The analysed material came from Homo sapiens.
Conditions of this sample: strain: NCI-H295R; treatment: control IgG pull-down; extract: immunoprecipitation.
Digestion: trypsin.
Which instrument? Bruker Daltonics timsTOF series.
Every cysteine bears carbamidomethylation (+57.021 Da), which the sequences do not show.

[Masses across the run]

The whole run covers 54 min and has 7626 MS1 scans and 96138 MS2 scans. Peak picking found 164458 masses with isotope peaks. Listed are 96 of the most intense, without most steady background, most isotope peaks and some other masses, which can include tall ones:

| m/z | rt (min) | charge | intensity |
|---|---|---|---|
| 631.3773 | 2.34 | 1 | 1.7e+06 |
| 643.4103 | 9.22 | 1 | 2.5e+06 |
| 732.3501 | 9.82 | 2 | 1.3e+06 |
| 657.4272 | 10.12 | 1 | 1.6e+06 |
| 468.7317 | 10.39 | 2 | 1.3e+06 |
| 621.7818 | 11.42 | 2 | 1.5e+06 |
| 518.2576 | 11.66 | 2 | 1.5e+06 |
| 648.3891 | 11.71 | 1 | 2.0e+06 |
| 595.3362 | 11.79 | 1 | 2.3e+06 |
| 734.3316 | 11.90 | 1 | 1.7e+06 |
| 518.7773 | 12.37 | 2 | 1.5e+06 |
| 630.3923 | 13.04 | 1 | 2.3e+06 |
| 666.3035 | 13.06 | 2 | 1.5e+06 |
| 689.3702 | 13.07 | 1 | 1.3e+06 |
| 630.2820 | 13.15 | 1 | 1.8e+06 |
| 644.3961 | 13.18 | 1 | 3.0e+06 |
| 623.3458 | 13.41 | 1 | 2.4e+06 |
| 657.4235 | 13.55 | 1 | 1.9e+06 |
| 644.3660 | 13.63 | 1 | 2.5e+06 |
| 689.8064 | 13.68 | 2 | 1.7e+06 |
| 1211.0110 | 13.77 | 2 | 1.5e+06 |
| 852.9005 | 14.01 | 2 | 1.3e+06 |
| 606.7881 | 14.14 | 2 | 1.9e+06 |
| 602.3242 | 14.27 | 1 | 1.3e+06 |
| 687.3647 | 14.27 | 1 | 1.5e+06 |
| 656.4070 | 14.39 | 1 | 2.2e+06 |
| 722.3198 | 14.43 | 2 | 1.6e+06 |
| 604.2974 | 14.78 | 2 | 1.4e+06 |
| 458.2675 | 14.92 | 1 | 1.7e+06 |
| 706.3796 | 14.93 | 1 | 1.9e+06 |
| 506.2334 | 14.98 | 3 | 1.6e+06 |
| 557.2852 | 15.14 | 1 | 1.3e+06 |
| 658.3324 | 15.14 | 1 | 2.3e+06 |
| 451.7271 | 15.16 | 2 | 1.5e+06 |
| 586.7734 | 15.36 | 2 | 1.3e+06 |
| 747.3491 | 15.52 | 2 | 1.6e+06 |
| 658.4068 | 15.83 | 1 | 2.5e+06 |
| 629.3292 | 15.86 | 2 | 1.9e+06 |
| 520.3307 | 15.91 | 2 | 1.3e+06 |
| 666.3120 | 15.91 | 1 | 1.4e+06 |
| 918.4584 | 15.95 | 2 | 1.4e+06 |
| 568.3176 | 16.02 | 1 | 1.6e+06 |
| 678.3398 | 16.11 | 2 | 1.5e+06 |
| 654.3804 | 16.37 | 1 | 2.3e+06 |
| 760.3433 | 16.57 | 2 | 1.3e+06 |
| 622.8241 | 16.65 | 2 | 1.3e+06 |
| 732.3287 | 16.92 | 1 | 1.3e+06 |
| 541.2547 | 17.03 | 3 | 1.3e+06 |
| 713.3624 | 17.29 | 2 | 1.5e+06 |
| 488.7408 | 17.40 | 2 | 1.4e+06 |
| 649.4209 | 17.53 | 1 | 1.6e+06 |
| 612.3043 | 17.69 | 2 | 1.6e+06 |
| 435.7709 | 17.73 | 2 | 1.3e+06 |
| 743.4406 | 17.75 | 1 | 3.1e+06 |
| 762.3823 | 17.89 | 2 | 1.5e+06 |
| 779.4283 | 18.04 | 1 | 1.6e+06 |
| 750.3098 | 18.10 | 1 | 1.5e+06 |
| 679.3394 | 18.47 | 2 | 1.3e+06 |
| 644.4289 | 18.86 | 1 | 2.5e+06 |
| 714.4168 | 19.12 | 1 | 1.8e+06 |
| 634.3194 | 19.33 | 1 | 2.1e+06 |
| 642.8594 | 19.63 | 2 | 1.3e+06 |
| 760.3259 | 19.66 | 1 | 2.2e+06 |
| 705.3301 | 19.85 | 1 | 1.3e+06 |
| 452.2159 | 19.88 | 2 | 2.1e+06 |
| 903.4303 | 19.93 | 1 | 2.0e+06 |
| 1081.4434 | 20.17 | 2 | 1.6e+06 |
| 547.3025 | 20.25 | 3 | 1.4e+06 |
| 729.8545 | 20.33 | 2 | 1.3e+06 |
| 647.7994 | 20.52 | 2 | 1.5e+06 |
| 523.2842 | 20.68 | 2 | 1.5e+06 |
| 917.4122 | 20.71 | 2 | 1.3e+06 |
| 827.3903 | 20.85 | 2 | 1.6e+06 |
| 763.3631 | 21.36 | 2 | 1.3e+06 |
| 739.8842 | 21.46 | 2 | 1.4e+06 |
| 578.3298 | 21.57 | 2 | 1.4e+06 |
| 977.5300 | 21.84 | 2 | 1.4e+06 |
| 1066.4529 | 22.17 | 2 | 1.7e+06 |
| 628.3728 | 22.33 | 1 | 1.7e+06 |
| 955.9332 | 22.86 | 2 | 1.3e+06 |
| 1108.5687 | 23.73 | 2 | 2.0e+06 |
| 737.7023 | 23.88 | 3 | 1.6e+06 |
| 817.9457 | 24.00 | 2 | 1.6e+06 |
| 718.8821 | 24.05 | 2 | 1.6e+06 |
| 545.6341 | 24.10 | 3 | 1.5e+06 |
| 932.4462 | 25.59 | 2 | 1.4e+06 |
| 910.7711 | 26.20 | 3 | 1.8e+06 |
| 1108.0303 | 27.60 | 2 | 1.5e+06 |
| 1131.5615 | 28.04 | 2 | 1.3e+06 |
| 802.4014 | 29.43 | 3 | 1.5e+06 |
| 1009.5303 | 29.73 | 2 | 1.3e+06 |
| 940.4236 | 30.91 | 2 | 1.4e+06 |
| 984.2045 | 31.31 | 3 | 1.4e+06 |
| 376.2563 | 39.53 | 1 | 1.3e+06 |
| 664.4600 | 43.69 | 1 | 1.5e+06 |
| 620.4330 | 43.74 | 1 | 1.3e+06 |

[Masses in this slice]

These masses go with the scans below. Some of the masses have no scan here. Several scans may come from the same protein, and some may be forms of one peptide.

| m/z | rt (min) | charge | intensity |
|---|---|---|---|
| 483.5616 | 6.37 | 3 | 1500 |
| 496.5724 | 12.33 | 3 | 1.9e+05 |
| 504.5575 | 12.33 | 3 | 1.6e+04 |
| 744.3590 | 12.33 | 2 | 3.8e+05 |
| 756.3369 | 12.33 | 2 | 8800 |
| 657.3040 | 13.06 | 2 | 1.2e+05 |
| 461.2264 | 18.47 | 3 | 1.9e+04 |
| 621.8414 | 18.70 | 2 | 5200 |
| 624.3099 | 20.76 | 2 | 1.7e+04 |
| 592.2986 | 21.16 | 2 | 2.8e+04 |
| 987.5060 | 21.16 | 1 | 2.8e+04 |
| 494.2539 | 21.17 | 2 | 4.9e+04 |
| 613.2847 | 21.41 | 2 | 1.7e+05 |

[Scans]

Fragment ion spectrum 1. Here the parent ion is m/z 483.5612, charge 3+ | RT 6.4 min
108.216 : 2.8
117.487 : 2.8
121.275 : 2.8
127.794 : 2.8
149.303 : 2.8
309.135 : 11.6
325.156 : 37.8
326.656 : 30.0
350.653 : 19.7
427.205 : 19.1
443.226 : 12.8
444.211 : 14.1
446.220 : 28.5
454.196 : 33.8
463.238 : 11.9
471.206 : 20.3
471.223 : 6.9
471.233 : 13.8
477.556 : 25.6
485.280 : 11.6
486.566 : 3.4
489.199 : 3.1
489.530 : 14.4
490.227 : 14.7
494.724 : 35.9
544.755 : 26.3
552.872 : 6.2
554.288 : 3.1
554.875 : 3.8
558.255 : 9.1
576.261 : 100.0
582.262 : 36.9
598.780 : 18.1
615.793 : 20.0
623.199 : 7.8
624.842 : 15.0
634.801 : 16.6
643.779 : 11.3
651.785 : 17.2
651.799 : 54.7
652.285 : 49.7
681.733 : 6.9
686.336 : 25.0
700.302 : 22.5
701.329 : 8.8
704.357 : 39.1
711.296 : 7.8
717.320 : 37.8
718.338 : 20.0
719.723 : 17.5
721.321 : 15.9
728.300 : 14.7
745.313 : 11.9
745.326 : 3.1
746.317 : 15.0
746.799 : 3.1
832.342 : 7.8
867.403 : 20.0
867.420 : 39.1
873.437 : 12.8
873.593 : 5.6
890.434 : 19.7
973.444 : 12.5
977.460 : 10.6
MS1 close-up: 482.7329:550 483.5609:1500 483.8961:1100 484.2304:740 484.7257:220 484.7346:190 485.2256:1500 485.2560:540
Peak annotations:
576.261 → y5
704.357 → y6
867.420 → y7
325.156 → b3
454.196 → b4
582.262 → b5
745.326 → b6
873.437 → b7
494.724 → b8^2
651.785 → b11^2
443.226 → y4-H2O
444.211 → y4-NH3
558.255 → y5-H2O
686.336 → y6-H2O
977.460 → y8-H2O
728.300 → b6-NH3
477.556 → parent-H2O^3
Assignment: RN(-17.03)AEQYKDQADK
Match confidence: 0.65
Alternatives: RNAEQ(-17.03)YKDQADK [0.10]

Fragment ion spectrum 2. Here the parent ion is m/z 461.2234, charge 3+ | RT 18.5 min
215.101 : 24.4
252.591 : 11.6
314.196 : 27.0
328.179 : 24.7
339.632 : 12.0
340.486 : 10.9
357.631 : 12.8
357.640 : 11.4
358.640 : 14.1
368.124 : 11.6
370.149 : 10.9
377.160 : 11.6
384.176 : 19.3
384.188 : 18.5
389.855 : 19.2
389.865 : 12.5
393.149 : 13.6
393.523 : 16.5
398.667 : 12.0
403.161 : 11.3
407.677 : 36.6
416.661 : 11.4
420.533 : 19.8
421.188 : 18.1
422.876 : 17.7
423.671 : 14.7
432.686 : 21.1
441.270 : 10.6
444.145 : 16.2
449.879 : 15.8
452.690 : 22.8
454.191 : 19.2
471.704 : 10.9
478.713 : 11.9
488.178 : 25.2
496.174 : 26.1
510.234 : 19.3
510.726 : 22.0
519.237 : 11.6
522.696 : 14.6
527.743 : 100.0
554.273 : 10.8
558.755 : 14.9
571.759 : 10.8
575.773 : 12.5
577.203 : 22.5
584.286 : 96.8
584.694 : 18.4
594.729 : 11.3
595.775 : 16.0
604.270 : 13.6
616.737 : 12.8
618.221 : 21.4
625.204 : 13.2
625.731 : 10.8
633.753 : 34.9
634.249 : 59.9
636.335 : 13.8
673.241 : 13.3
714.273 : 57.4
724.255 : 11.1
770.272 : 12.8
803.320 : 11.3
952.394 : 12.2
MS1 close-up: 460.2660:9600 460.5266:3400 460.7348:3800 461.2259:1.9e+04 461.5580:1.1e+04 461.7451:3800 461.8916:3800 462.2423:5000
Peak annotations:
714.273 → y5
357.640 → y5^2
527.743 → y8^2
584.286 → y9^2
215.101 → b2
441.270 → b4
604.270 → b10^2
314.196 → y2-NH3
519.237 → y8-NH3^2
575.773 → y9-NH3^2
Assignment: DVLLQVDDERR + an aluminium ion in place of three protons (+23.958 Da) (site open)
Match confidence: 0.90
Alternatives: none

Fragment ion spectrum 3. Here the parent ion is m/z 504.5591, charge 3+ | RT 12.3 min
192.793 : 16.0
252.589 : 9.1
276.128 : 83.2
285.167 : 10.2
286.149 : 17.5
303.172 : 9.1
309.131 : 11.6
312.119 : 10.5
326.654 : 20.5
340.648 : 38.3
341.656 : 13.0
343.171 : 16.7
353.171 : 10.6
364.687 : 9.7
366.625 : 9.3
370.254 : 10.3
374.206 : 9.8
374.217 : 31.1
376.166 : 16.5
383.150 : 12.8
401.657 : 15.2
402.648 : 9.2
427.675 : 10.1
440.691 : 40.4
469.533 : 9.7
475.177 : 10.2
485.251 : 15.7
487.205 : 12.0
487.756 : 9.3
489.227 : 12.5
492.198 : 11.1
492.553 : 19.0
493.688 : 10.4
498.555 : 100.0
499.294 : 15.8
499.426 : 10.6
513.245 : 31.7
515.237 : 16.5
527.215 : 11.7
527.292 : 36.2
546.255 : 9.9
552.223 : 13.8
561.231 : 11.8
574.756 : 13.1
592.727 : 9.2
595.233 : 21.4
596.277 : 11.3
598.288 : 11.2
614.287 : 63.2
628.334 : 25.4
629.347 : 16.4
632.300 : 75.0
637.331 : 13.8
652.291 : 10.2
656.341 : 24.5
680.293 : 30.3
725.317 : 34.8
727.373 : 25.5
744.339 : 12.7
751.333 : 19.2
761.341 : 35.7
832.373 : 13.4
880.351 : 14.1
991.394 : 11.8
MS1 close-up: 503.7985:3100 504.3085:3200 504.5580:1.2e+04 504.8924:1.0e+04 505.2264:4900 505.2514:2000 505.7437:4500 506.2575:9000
Peak annotations:
303.172 → y2
374.217 → y3
632.300 → y5
761.341 → y6
832.373 → y7
285.167 → b2
276.128 → b4^2
680.293 → b5
340.648 → b5^2
751.333 → b6
376.166 → b6^2
440.691 → b7^2
286.149 → y2-NH3
485.251 → y4-H2O
614.287 → y5-H2O
991.394 → b8-H2O
561.231 → b9-NH3^2
370.254 → a3
498.555 → parent-H2O^3
Assignment: RQLEEAEEEAQR and an aluminium ion in place of three protons (+23.958 Da), position not fixed by the fragments
Match confidence: 0.90
Alternatives: none

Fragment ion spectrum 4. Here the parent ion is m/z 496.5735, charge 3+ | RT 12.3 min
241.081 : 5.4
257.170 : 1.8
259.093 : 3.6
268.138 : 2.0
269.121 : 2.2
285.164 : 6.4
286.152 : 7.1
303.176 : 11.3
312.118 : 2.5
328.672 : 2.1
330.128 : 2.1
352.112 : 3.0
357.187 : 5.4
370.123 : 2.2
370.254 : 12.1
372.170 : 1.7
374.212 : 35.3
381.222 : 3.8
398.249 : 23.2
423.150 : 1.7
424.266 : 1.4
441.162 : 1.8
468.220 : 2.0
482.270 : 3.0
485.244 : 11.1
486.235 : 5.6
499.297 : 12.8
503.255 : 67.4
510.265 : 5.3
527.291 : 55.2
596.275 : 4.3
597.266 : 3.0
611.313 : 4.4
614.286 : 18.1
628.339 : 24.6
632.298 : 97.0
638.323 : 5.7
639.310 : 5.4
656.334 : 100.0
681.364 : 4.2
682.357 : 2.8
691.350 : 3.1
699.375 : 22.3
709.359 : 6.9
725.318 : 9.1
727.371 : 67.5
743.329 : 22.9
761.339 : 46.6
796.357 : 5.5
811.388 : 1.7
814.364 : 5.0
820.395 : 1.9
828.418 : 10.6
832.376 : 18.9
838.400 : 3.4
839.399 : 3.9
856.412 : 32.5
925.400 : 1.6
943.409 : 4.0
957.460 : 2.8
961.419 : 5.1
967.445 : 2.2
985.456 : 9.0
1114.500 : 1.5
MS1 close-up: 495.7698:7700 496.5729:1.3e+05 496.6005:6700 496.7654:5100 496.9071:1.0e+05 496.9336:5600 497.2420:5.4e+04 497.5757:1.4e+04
Against scan 3, the neutral mass is about 23.96 Da lighter. Recurring here: scan 3's b2, y2, y3, y5, y6 and y7. Shifted by that mass, divided by the ion's charge: scan 3's b5 to 656.334, b5^2 to 328.672, b6 to 727.371.
Peak annotations:
303.176 → y2
374.212 → y3
503.255 → y4
632.298 → y5
761.339 → y6
832.376 → y7
961.419 → y8
285.164 → b2
398.249 → b3
527.291 → b4
656.334 → b5
328.672 → b5^2
727.371 → b6
856.412 → b7
985.456 → b8
1114.500 → b9
286.152 → y2-NH3
357.187 → y3-NH3
485.244 → y4-H2O
614.286 → y5-H2O
743.329 → y6-H2O
372.170 → y6-H2O^2
814.364 → y7-H2O
943.409 → y8-H2O
268.138 → b2-NH3
381.222 → b3-NH3
510.265 → b4-NH3
638.323 → b5-H2O
639.310 → b5-NH3
709.359 → b6-H2O
838.400 → b7-H2O
967.445 → b8-H2O
257.170 → a2
370.254 → a3
499.297 → a4
628.339 → a5
699.375 → a6
828.418 → a7
957.460 → a8
241.081 → EE-H2O internal
259.093 → EE internal
312.118 → EEA-H2O internal
330.128 → EEA internal
Assignment: RQLEEAEEEAQR
Match confidence: 0.99
Alternatives: none

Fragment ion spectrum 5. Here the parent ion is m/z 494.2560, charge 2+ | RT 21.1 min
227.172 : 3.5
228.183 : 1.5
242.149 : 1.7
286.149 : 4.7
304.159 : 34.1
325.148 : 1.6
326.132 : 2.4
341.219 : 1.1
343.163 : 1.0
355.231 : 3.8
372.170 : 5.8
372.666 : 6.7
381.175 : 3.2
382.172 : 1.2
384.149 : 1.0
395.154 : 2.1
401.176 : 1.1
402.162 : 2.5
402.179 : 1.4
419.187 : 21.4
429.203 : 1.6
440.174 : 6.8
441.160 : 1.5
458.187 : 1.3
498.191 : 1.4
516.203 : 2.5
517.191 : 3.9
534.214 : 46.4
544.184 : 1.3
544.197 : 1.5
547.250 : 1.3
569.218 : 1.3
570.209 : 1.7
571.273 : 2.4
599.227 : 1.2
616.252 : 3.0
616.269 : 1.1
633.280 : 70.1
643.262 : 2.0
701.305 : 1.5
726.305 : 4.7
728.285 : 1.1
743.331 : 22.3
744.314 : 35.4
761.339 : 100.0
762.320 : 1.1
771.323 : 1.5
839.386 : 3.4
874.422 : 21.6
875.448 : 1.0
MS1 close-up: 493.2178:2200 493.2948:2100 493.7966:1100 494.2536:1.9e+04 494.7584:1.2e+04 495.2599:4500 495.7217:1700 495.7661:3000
Peak annotations:
304.159 → y2
419.187 → y3
534.214 → y4
633.280 → y5
761.339 → y6
381.175 → y6^2
874.422 → y7
227.172 → b2
355.231 → b3
286.149 → y2-H2O
401.176 → y3-H2O
402.162 → y3-NH3
516.203 → y4-H2O
517.191 → y4-NH3
616.252 → y5-NH3
743.331 → y6-H2O
744.314 → y6-NH3
372.170 → y6-H2O^2
372.666 → y6-NH3^2
429.203 → y7-NH3^2
242.149 → LQ internal
341.219 → LQV internal
458.187 → QVDD internal
Assignment: LLQVDDER
Match confidence: 0.99
Alternatives: none

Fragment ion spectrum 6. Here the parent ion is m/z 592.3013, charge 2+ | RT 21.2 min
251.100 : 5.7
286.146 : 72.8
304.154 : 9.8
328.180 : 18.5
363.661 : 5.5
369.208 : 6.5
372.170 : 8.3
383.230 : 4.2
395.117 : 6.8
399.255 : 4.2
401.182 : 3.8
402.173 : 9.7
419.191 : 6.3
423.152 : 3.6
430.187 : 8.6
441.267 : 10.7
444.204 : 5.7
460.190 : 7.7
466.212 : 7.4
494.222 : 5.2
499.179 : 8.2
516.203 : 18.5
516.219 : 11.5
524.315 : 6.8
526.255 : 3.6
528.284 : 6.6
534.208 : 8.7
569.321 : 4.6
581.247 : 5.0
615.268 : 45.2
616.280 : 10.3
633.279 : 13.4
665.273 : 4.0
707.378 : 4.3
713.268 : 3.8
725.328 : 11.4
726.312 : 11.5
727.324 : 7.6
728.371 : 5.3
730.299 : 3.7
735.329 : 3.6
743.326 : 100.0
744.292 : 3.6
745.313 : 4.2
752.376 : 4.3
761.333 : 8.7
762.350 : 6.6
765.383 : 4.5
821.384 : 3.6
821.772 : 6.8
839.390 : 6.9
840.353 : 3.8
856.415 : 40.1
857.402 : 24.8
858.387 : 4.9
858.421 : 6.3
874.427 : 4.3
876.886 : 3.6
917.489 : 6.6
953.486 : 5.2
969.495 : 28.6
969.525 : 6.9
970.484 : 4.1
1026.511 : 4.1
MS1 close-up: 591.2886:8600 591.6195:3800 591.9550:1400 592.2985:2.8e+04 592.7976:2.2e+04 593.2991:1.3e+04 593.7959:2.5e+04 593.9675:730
Peak annotations: nothing assigned
Assignment: unknown

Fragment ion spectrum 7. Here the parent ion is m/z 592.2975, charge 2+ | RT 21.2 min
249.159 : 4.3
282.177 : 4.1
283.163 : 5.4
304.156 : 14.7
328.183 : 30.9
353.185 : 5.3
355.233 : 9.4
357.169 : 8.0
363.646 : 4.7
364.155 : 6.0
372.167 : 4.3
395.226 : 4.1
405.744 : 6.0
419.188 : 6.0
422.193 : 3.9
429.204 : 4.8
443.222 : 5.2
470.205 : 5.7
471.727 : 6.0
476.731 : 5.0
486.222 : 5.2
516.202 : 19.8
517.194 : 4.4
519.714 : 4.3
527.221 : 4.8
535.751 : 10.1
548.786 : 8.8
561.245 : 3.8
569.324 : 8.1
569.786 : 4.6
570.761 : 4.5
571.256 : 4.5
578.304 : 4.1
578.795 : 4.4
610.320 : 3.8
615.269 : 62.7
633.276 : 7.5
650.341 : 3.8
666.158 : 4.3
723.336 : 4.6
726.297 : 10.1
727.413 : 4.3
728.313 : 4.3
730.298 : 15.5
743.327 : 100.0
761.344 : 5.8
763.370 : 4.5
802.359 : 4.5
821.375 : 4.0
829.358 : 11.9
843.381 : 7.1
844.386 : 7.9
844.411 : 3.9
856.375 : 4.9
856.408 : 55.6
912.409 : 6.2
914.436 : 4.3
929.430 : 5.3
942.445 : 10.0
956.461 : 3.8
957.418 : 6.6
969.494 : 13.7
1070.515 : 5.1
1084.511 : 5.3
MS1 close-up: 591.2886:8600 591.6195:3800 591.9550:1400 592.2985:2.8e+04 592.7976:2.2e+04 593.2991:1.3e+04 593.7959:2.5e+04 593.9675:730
Peak annotations:
304.156 → y2
419.188 → y3
516.202 → y4
615.269 → y5
743.327 → y6
372.167 → y6^2
856.408 → y7
969.494 → y8
328.183 → b3
569.324 → b5
726.297 → y6-NH3
355.233 → LLQ internal
Assignment: DVLLQVD(-18.01)DER
Match confidence: 0.85
Alternatives: DVLLQVDD(-18.01)ER [0.05]

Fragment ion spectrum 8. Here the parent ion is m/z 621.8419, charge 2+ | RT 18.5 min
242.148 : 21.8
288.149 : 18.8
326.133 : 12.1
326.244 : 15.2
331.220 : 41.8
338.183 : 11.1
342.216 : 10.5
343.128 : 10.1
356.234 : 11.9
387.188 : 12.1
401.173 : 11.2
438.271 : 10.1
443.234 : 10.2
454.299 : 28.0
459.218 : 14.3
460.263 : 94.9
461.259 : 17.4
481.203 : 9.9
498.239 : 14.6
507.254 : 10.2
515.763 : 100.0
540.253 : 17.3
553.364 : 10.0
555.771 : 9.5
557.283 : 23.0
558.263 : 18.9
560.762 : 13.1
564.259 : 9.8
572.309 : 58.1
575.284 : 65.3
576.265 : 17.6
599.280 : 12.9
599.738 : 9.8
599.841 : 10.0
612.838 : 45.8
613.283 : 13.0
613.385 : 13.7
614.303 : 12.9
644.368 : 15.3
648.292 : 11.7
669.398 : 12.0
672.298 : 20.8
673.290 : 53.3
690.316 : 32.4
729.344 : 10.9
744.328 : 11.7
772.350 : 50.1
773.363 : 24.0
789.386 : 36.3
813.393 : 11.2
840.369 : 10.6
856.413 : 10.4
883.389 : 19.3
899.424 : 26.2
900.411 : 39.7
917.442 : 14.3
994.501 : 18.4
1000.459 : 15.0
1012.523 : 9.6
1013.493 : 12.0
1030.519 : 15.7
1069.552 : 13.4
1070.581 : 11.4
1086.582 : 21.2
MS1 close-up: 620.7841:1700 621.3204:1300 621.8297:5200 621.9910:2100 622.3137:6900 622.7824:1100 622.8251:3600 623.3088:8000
Peak annotations:
331.220 → y2
460.263 → y3
575.284 → y4
690.316 → y5
789.386 → y6
917.442 → y7
459.218 → y7^2
1030.519 → y8
515.763 → y8^2
572.309 → y9^2
326.244 → b3
454.299 → b4
553.364 → b5
443.234 → y3-NH3
557.283 → y4-H2O
558.263 → y4-NH3
672.298 → y5-H2O
673.290 → y5-NH3
772.350 → y6-NH3
899.424 → y7-H2O
900.411 → y7-NH3
1012.523 → y8-H2O
1013.493 → y8-NH3
507.254 → y8-NH3^2
612.838 → parent-H2O^2
242.148 → LQ internal
Assignment: VLLQVDDERR
Match confidence: 0.99
Alternatives: none

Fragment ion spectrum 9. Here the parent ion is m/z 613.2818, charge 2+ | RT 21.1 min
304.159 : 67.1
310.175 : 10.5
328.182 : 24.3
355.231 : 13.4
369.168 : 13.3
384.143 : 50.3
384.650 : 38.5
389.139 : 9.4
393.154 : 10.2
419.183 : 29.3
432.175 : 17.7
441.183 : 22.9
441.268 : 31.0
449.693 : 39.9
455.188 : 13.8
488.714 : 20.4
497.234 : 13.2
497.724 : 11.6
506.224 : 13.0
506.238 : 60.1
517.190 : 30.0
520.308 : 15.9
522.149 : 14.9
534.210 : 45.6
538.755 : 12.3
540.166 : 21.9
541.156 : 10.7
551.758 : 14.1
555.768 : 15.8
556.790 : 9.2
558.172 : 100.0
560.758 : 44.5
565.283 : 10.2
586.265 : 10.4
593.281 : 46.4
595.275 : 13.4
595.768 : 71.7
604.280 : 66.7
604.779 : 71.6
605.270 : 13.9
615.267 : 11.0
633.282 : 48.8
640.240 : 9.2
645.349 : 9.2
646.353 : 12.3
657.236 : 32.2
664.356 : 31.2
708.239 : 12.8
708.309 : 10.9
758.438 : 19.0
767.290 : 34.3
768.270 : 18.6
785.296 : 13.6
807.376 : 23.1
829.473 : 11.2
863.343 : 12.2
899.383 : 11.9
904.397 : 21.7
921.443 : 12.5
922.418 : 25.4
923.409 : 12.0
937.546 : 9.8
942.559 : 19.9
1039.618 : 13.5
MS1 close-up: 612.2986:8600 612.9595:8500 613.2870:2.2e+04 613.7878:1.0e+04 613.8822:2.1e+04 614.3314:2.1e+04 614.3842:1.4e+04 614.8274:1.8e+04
Against scan 2, the neutral mass is about 156.10 Da lighter. Recurring here: that scan's b4. Shifted by that mass, divided by the ion's charge: scan 2's y5 to 558.172 (y4 here), y8^2 to 449.693 (y7^2 here), y9^2 to 506.238 (y8^2 here).
Peak annotations:
304.159 → y2
419.183 → y3
558.172 → y4
657.236 → y5
785.296 → y6
393.154 → y6^2
449.693 → y7^2
506.238 → y8^2
555.768 → y9^2
328.182 → b3
441.268 → b4
807.376 → b7
922.418 → b8
540.166 → y4-H2O
767.290 → y6-H2O
768.270 → y6-NH3
384.143 → y6-H2O^2
441.183 → y7-NH3^2
497.234 → y8-H2O^2
497.724 → y8-NH3^2
310.175 → b3-H2O
904.397 → b8-H2O
604.280 → parent-H2O^2
604.779 → parent-NH3^2
355.231 → LLQ internal
Assignment: DVLLQVDDER with an aluminium ion in place of three protons (+23.958 Da); the site is not settled
Match confidence: 0.90
Alternatives: none

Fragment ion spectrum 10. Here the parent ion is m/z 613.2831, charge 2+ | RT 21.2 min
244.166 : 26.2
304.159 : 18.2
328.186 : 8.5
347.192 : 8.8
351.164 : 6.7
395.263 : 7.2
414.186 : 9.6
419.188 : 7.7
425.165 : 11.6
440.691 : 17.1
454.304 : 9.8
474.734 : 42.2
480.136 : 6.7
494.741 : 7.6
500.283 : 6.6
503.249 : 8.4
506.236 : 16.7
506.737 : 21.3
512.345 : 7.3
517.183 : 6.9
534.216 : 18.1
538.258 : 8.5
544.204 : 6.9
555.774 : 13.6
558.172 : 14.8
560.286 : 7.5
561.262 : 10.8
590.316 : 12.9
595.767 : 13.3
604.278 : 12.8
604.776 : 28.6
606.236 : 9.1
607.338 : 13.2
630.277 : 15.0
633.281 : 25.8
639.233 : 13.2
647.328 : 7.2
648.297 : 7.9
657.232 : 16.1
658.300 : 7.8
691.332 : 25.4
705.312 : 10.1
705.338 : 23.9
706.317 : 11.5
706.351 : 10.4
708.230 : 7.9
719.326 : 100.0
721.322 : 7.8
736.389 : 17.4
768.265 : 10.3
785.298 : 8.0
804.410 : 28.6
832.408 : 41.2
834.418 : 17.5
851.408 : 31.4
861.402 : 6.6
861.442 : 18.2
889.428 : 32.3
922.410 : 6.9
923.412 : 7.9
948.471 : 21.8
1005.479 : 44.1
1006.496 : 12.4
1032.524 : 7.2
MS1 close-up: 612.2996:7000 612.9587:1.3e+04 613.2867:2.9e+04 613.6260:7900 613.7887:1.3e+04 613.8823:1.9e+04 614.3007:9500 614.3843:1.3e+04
Same precursor as scan 9 and at about the same time. Shared peaks include that scan's b8, y2, y3, y4, y5, y6, y8^2 and y9^2.
Peak annotations:
304.159 → y2
419.188 → y3
558.172 → y4
657.232 → y5
785.298 → y6
506.236 → y8^2
555.774 → y9^2
328.186 → b3
922.410 → b8
639.233 → y5-H2O
768.265 → y6-NH3
440.691 → y7-H2O^2
604.278 → parent-H2O^2
604.776 → parent-NH3^2
923.412 → b8 M+1
Assignment: DVLLQVDDER and an aluminium ion in place of three protons (+23.958 Da), position not fixed by the fragments
Match confidence: 0.90
Alternatives: none

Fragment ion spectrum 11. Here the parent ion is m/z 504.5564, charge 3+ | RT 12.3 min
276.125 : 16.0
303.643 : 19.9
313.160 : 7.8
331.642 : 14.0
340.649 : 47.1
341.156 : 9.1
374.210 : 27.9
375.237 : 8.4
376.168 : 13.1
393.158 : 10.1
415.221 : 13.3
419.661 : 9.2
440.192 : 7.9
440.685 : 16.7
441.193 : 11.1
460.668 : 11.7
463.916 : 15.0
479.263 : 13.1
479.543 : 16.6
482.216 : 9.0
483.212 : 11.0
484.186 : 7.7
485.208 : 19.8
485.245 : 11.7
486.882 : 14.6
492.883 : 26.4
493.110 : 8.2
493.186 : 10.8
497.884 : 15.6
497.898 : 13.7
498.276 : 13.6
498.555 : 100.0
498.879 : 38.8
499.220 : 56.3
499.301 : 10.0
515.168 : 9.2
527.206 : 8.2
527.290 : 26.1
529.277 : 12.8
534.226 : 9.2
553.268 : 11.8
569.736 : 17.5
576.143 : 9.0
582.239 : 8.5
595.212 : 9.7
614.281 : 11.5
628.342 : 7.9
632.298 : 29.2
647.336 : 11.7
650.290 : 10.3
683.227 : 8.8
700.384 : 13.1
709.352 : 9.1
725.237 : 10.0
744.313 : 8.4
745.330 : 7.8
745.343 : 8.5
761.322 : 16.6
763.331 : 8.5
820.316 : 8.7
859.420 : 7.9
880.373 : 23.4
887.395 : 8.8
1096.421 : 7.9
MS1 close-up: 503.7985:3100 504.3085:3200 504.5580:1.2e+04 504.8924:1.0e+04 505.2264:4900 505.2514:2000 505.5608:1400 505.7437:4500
Peak annotations:
374.210 → y3
632.298 → y5
493.186 → y8^2
527.290 → b4
340.649 → b5^2
376.168 → b6^2
880.373 → b7
440.685 → b7^2
569.736 → b9^2
485.245 → y4-H2O
614.281 → y5-H2O
744.313 → y6-NH3
484.186 → y8-H2O^2
1096.421 → y9-H2O
331.642 → b5-H2O^2
499.301 → a4
498.555 → parent-H2O^3
498.879 → parent-NH3^3
Assignment: RQLEEAEEEAQR, carrying an aluminium ion in place of three protons (+23.958 Da) at an undetermined site
Match confidence: 0.25
Alternatives: none

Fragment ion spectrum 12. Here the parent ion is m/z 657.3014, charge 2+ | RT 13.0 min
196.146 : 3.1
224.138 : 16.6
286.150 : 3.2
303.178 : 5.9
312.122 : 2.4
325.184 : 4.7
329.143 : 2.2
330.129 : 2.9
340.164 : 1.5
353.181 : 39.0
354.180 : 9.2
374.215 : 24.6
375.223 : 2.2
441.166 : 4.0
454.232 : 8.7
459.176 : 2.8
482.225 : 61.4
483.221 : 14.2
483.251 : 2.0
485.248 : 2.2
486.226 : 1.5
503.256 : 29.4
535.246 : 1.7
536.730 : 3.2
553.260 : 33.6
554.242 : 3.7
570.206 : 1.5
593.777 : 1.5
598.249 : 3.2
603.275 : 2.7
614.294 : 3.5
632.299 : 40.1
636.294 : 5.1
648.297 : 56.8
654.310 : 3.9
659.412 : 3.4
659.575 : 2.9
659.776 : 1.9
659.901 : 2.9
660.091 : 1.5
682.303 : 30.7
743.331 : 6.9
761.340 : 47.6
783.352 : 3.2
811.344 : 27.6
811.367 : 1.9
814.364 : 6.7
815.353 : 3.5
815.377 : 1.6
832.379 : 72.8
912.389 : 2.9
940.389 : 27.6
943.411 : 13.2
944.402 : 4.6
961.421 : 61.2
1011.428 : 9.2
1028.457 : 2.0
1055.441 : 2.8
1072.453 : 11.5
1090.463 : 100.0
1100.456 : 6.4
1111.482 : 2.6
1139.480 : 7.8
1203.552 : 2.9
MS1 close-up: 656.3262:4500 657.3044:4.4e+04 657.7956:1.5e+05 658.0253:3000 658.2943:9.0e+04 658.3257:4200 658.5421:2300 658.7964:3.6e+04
Peak annotations: nothing assigned
Assignment: none found

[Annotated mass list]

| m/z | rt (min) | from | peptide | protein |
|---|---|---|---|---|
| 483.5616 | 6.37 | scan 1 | RN(-17.03)AEQYKDQADK (uncertain) | MYH9, if the peptide is right |
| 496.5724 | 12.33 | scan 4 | RQLEEAEEEAQR | MYH9 |
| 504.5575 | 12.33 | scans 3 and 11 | RQLEEAEEEAQR and an aluminium ion in place of three protons (+23.958 Da), position not fixed by the fragments | MYH9 |
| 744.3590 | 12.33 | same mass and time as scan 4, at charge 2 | RQLEEAEEEAQR | MYH9 |
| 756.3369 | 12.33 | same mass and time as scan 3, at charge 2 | RQLEEAEEEAQR and an aluminium ion in place of three protons (+23.958 Da), position not fixed by the fragments | MYH9 |
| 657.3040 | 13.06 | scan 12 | unlabelled | - |
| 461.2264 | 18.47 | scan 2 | DVLLQVDDERR + an aluminium ion in place of three protons (+23.958 Da) (site open) | MYH9 |
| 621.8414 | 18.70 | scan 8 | VLLQVDDERR | MYH9 |
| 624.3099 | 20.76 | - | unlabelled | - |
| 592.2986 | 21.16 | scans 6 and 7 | DVLLQVD(-18.01)DER (site uncertain) | MYH9 |
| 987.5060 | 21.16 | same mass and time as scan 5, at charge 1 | LLQVDDER | MYH9 |
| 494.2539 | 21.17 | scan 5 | LLQVDDER | MYH9 |
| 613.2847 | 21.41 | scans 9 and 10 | DVLLQVDDER, carrying an aluminium ion in place of three protons (+23.958 Da) at an undetermined site | MYH9 |

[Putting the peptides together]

- Scans 2, 3, 4, 5, 7, 8, 9 and 10: 5 peptides of Myosin-9 (MYH9, P35579). These scans cover residues 1846-1856 and 1877-1888 of its 1960 residues. Scans 1 and 11 may belong here too.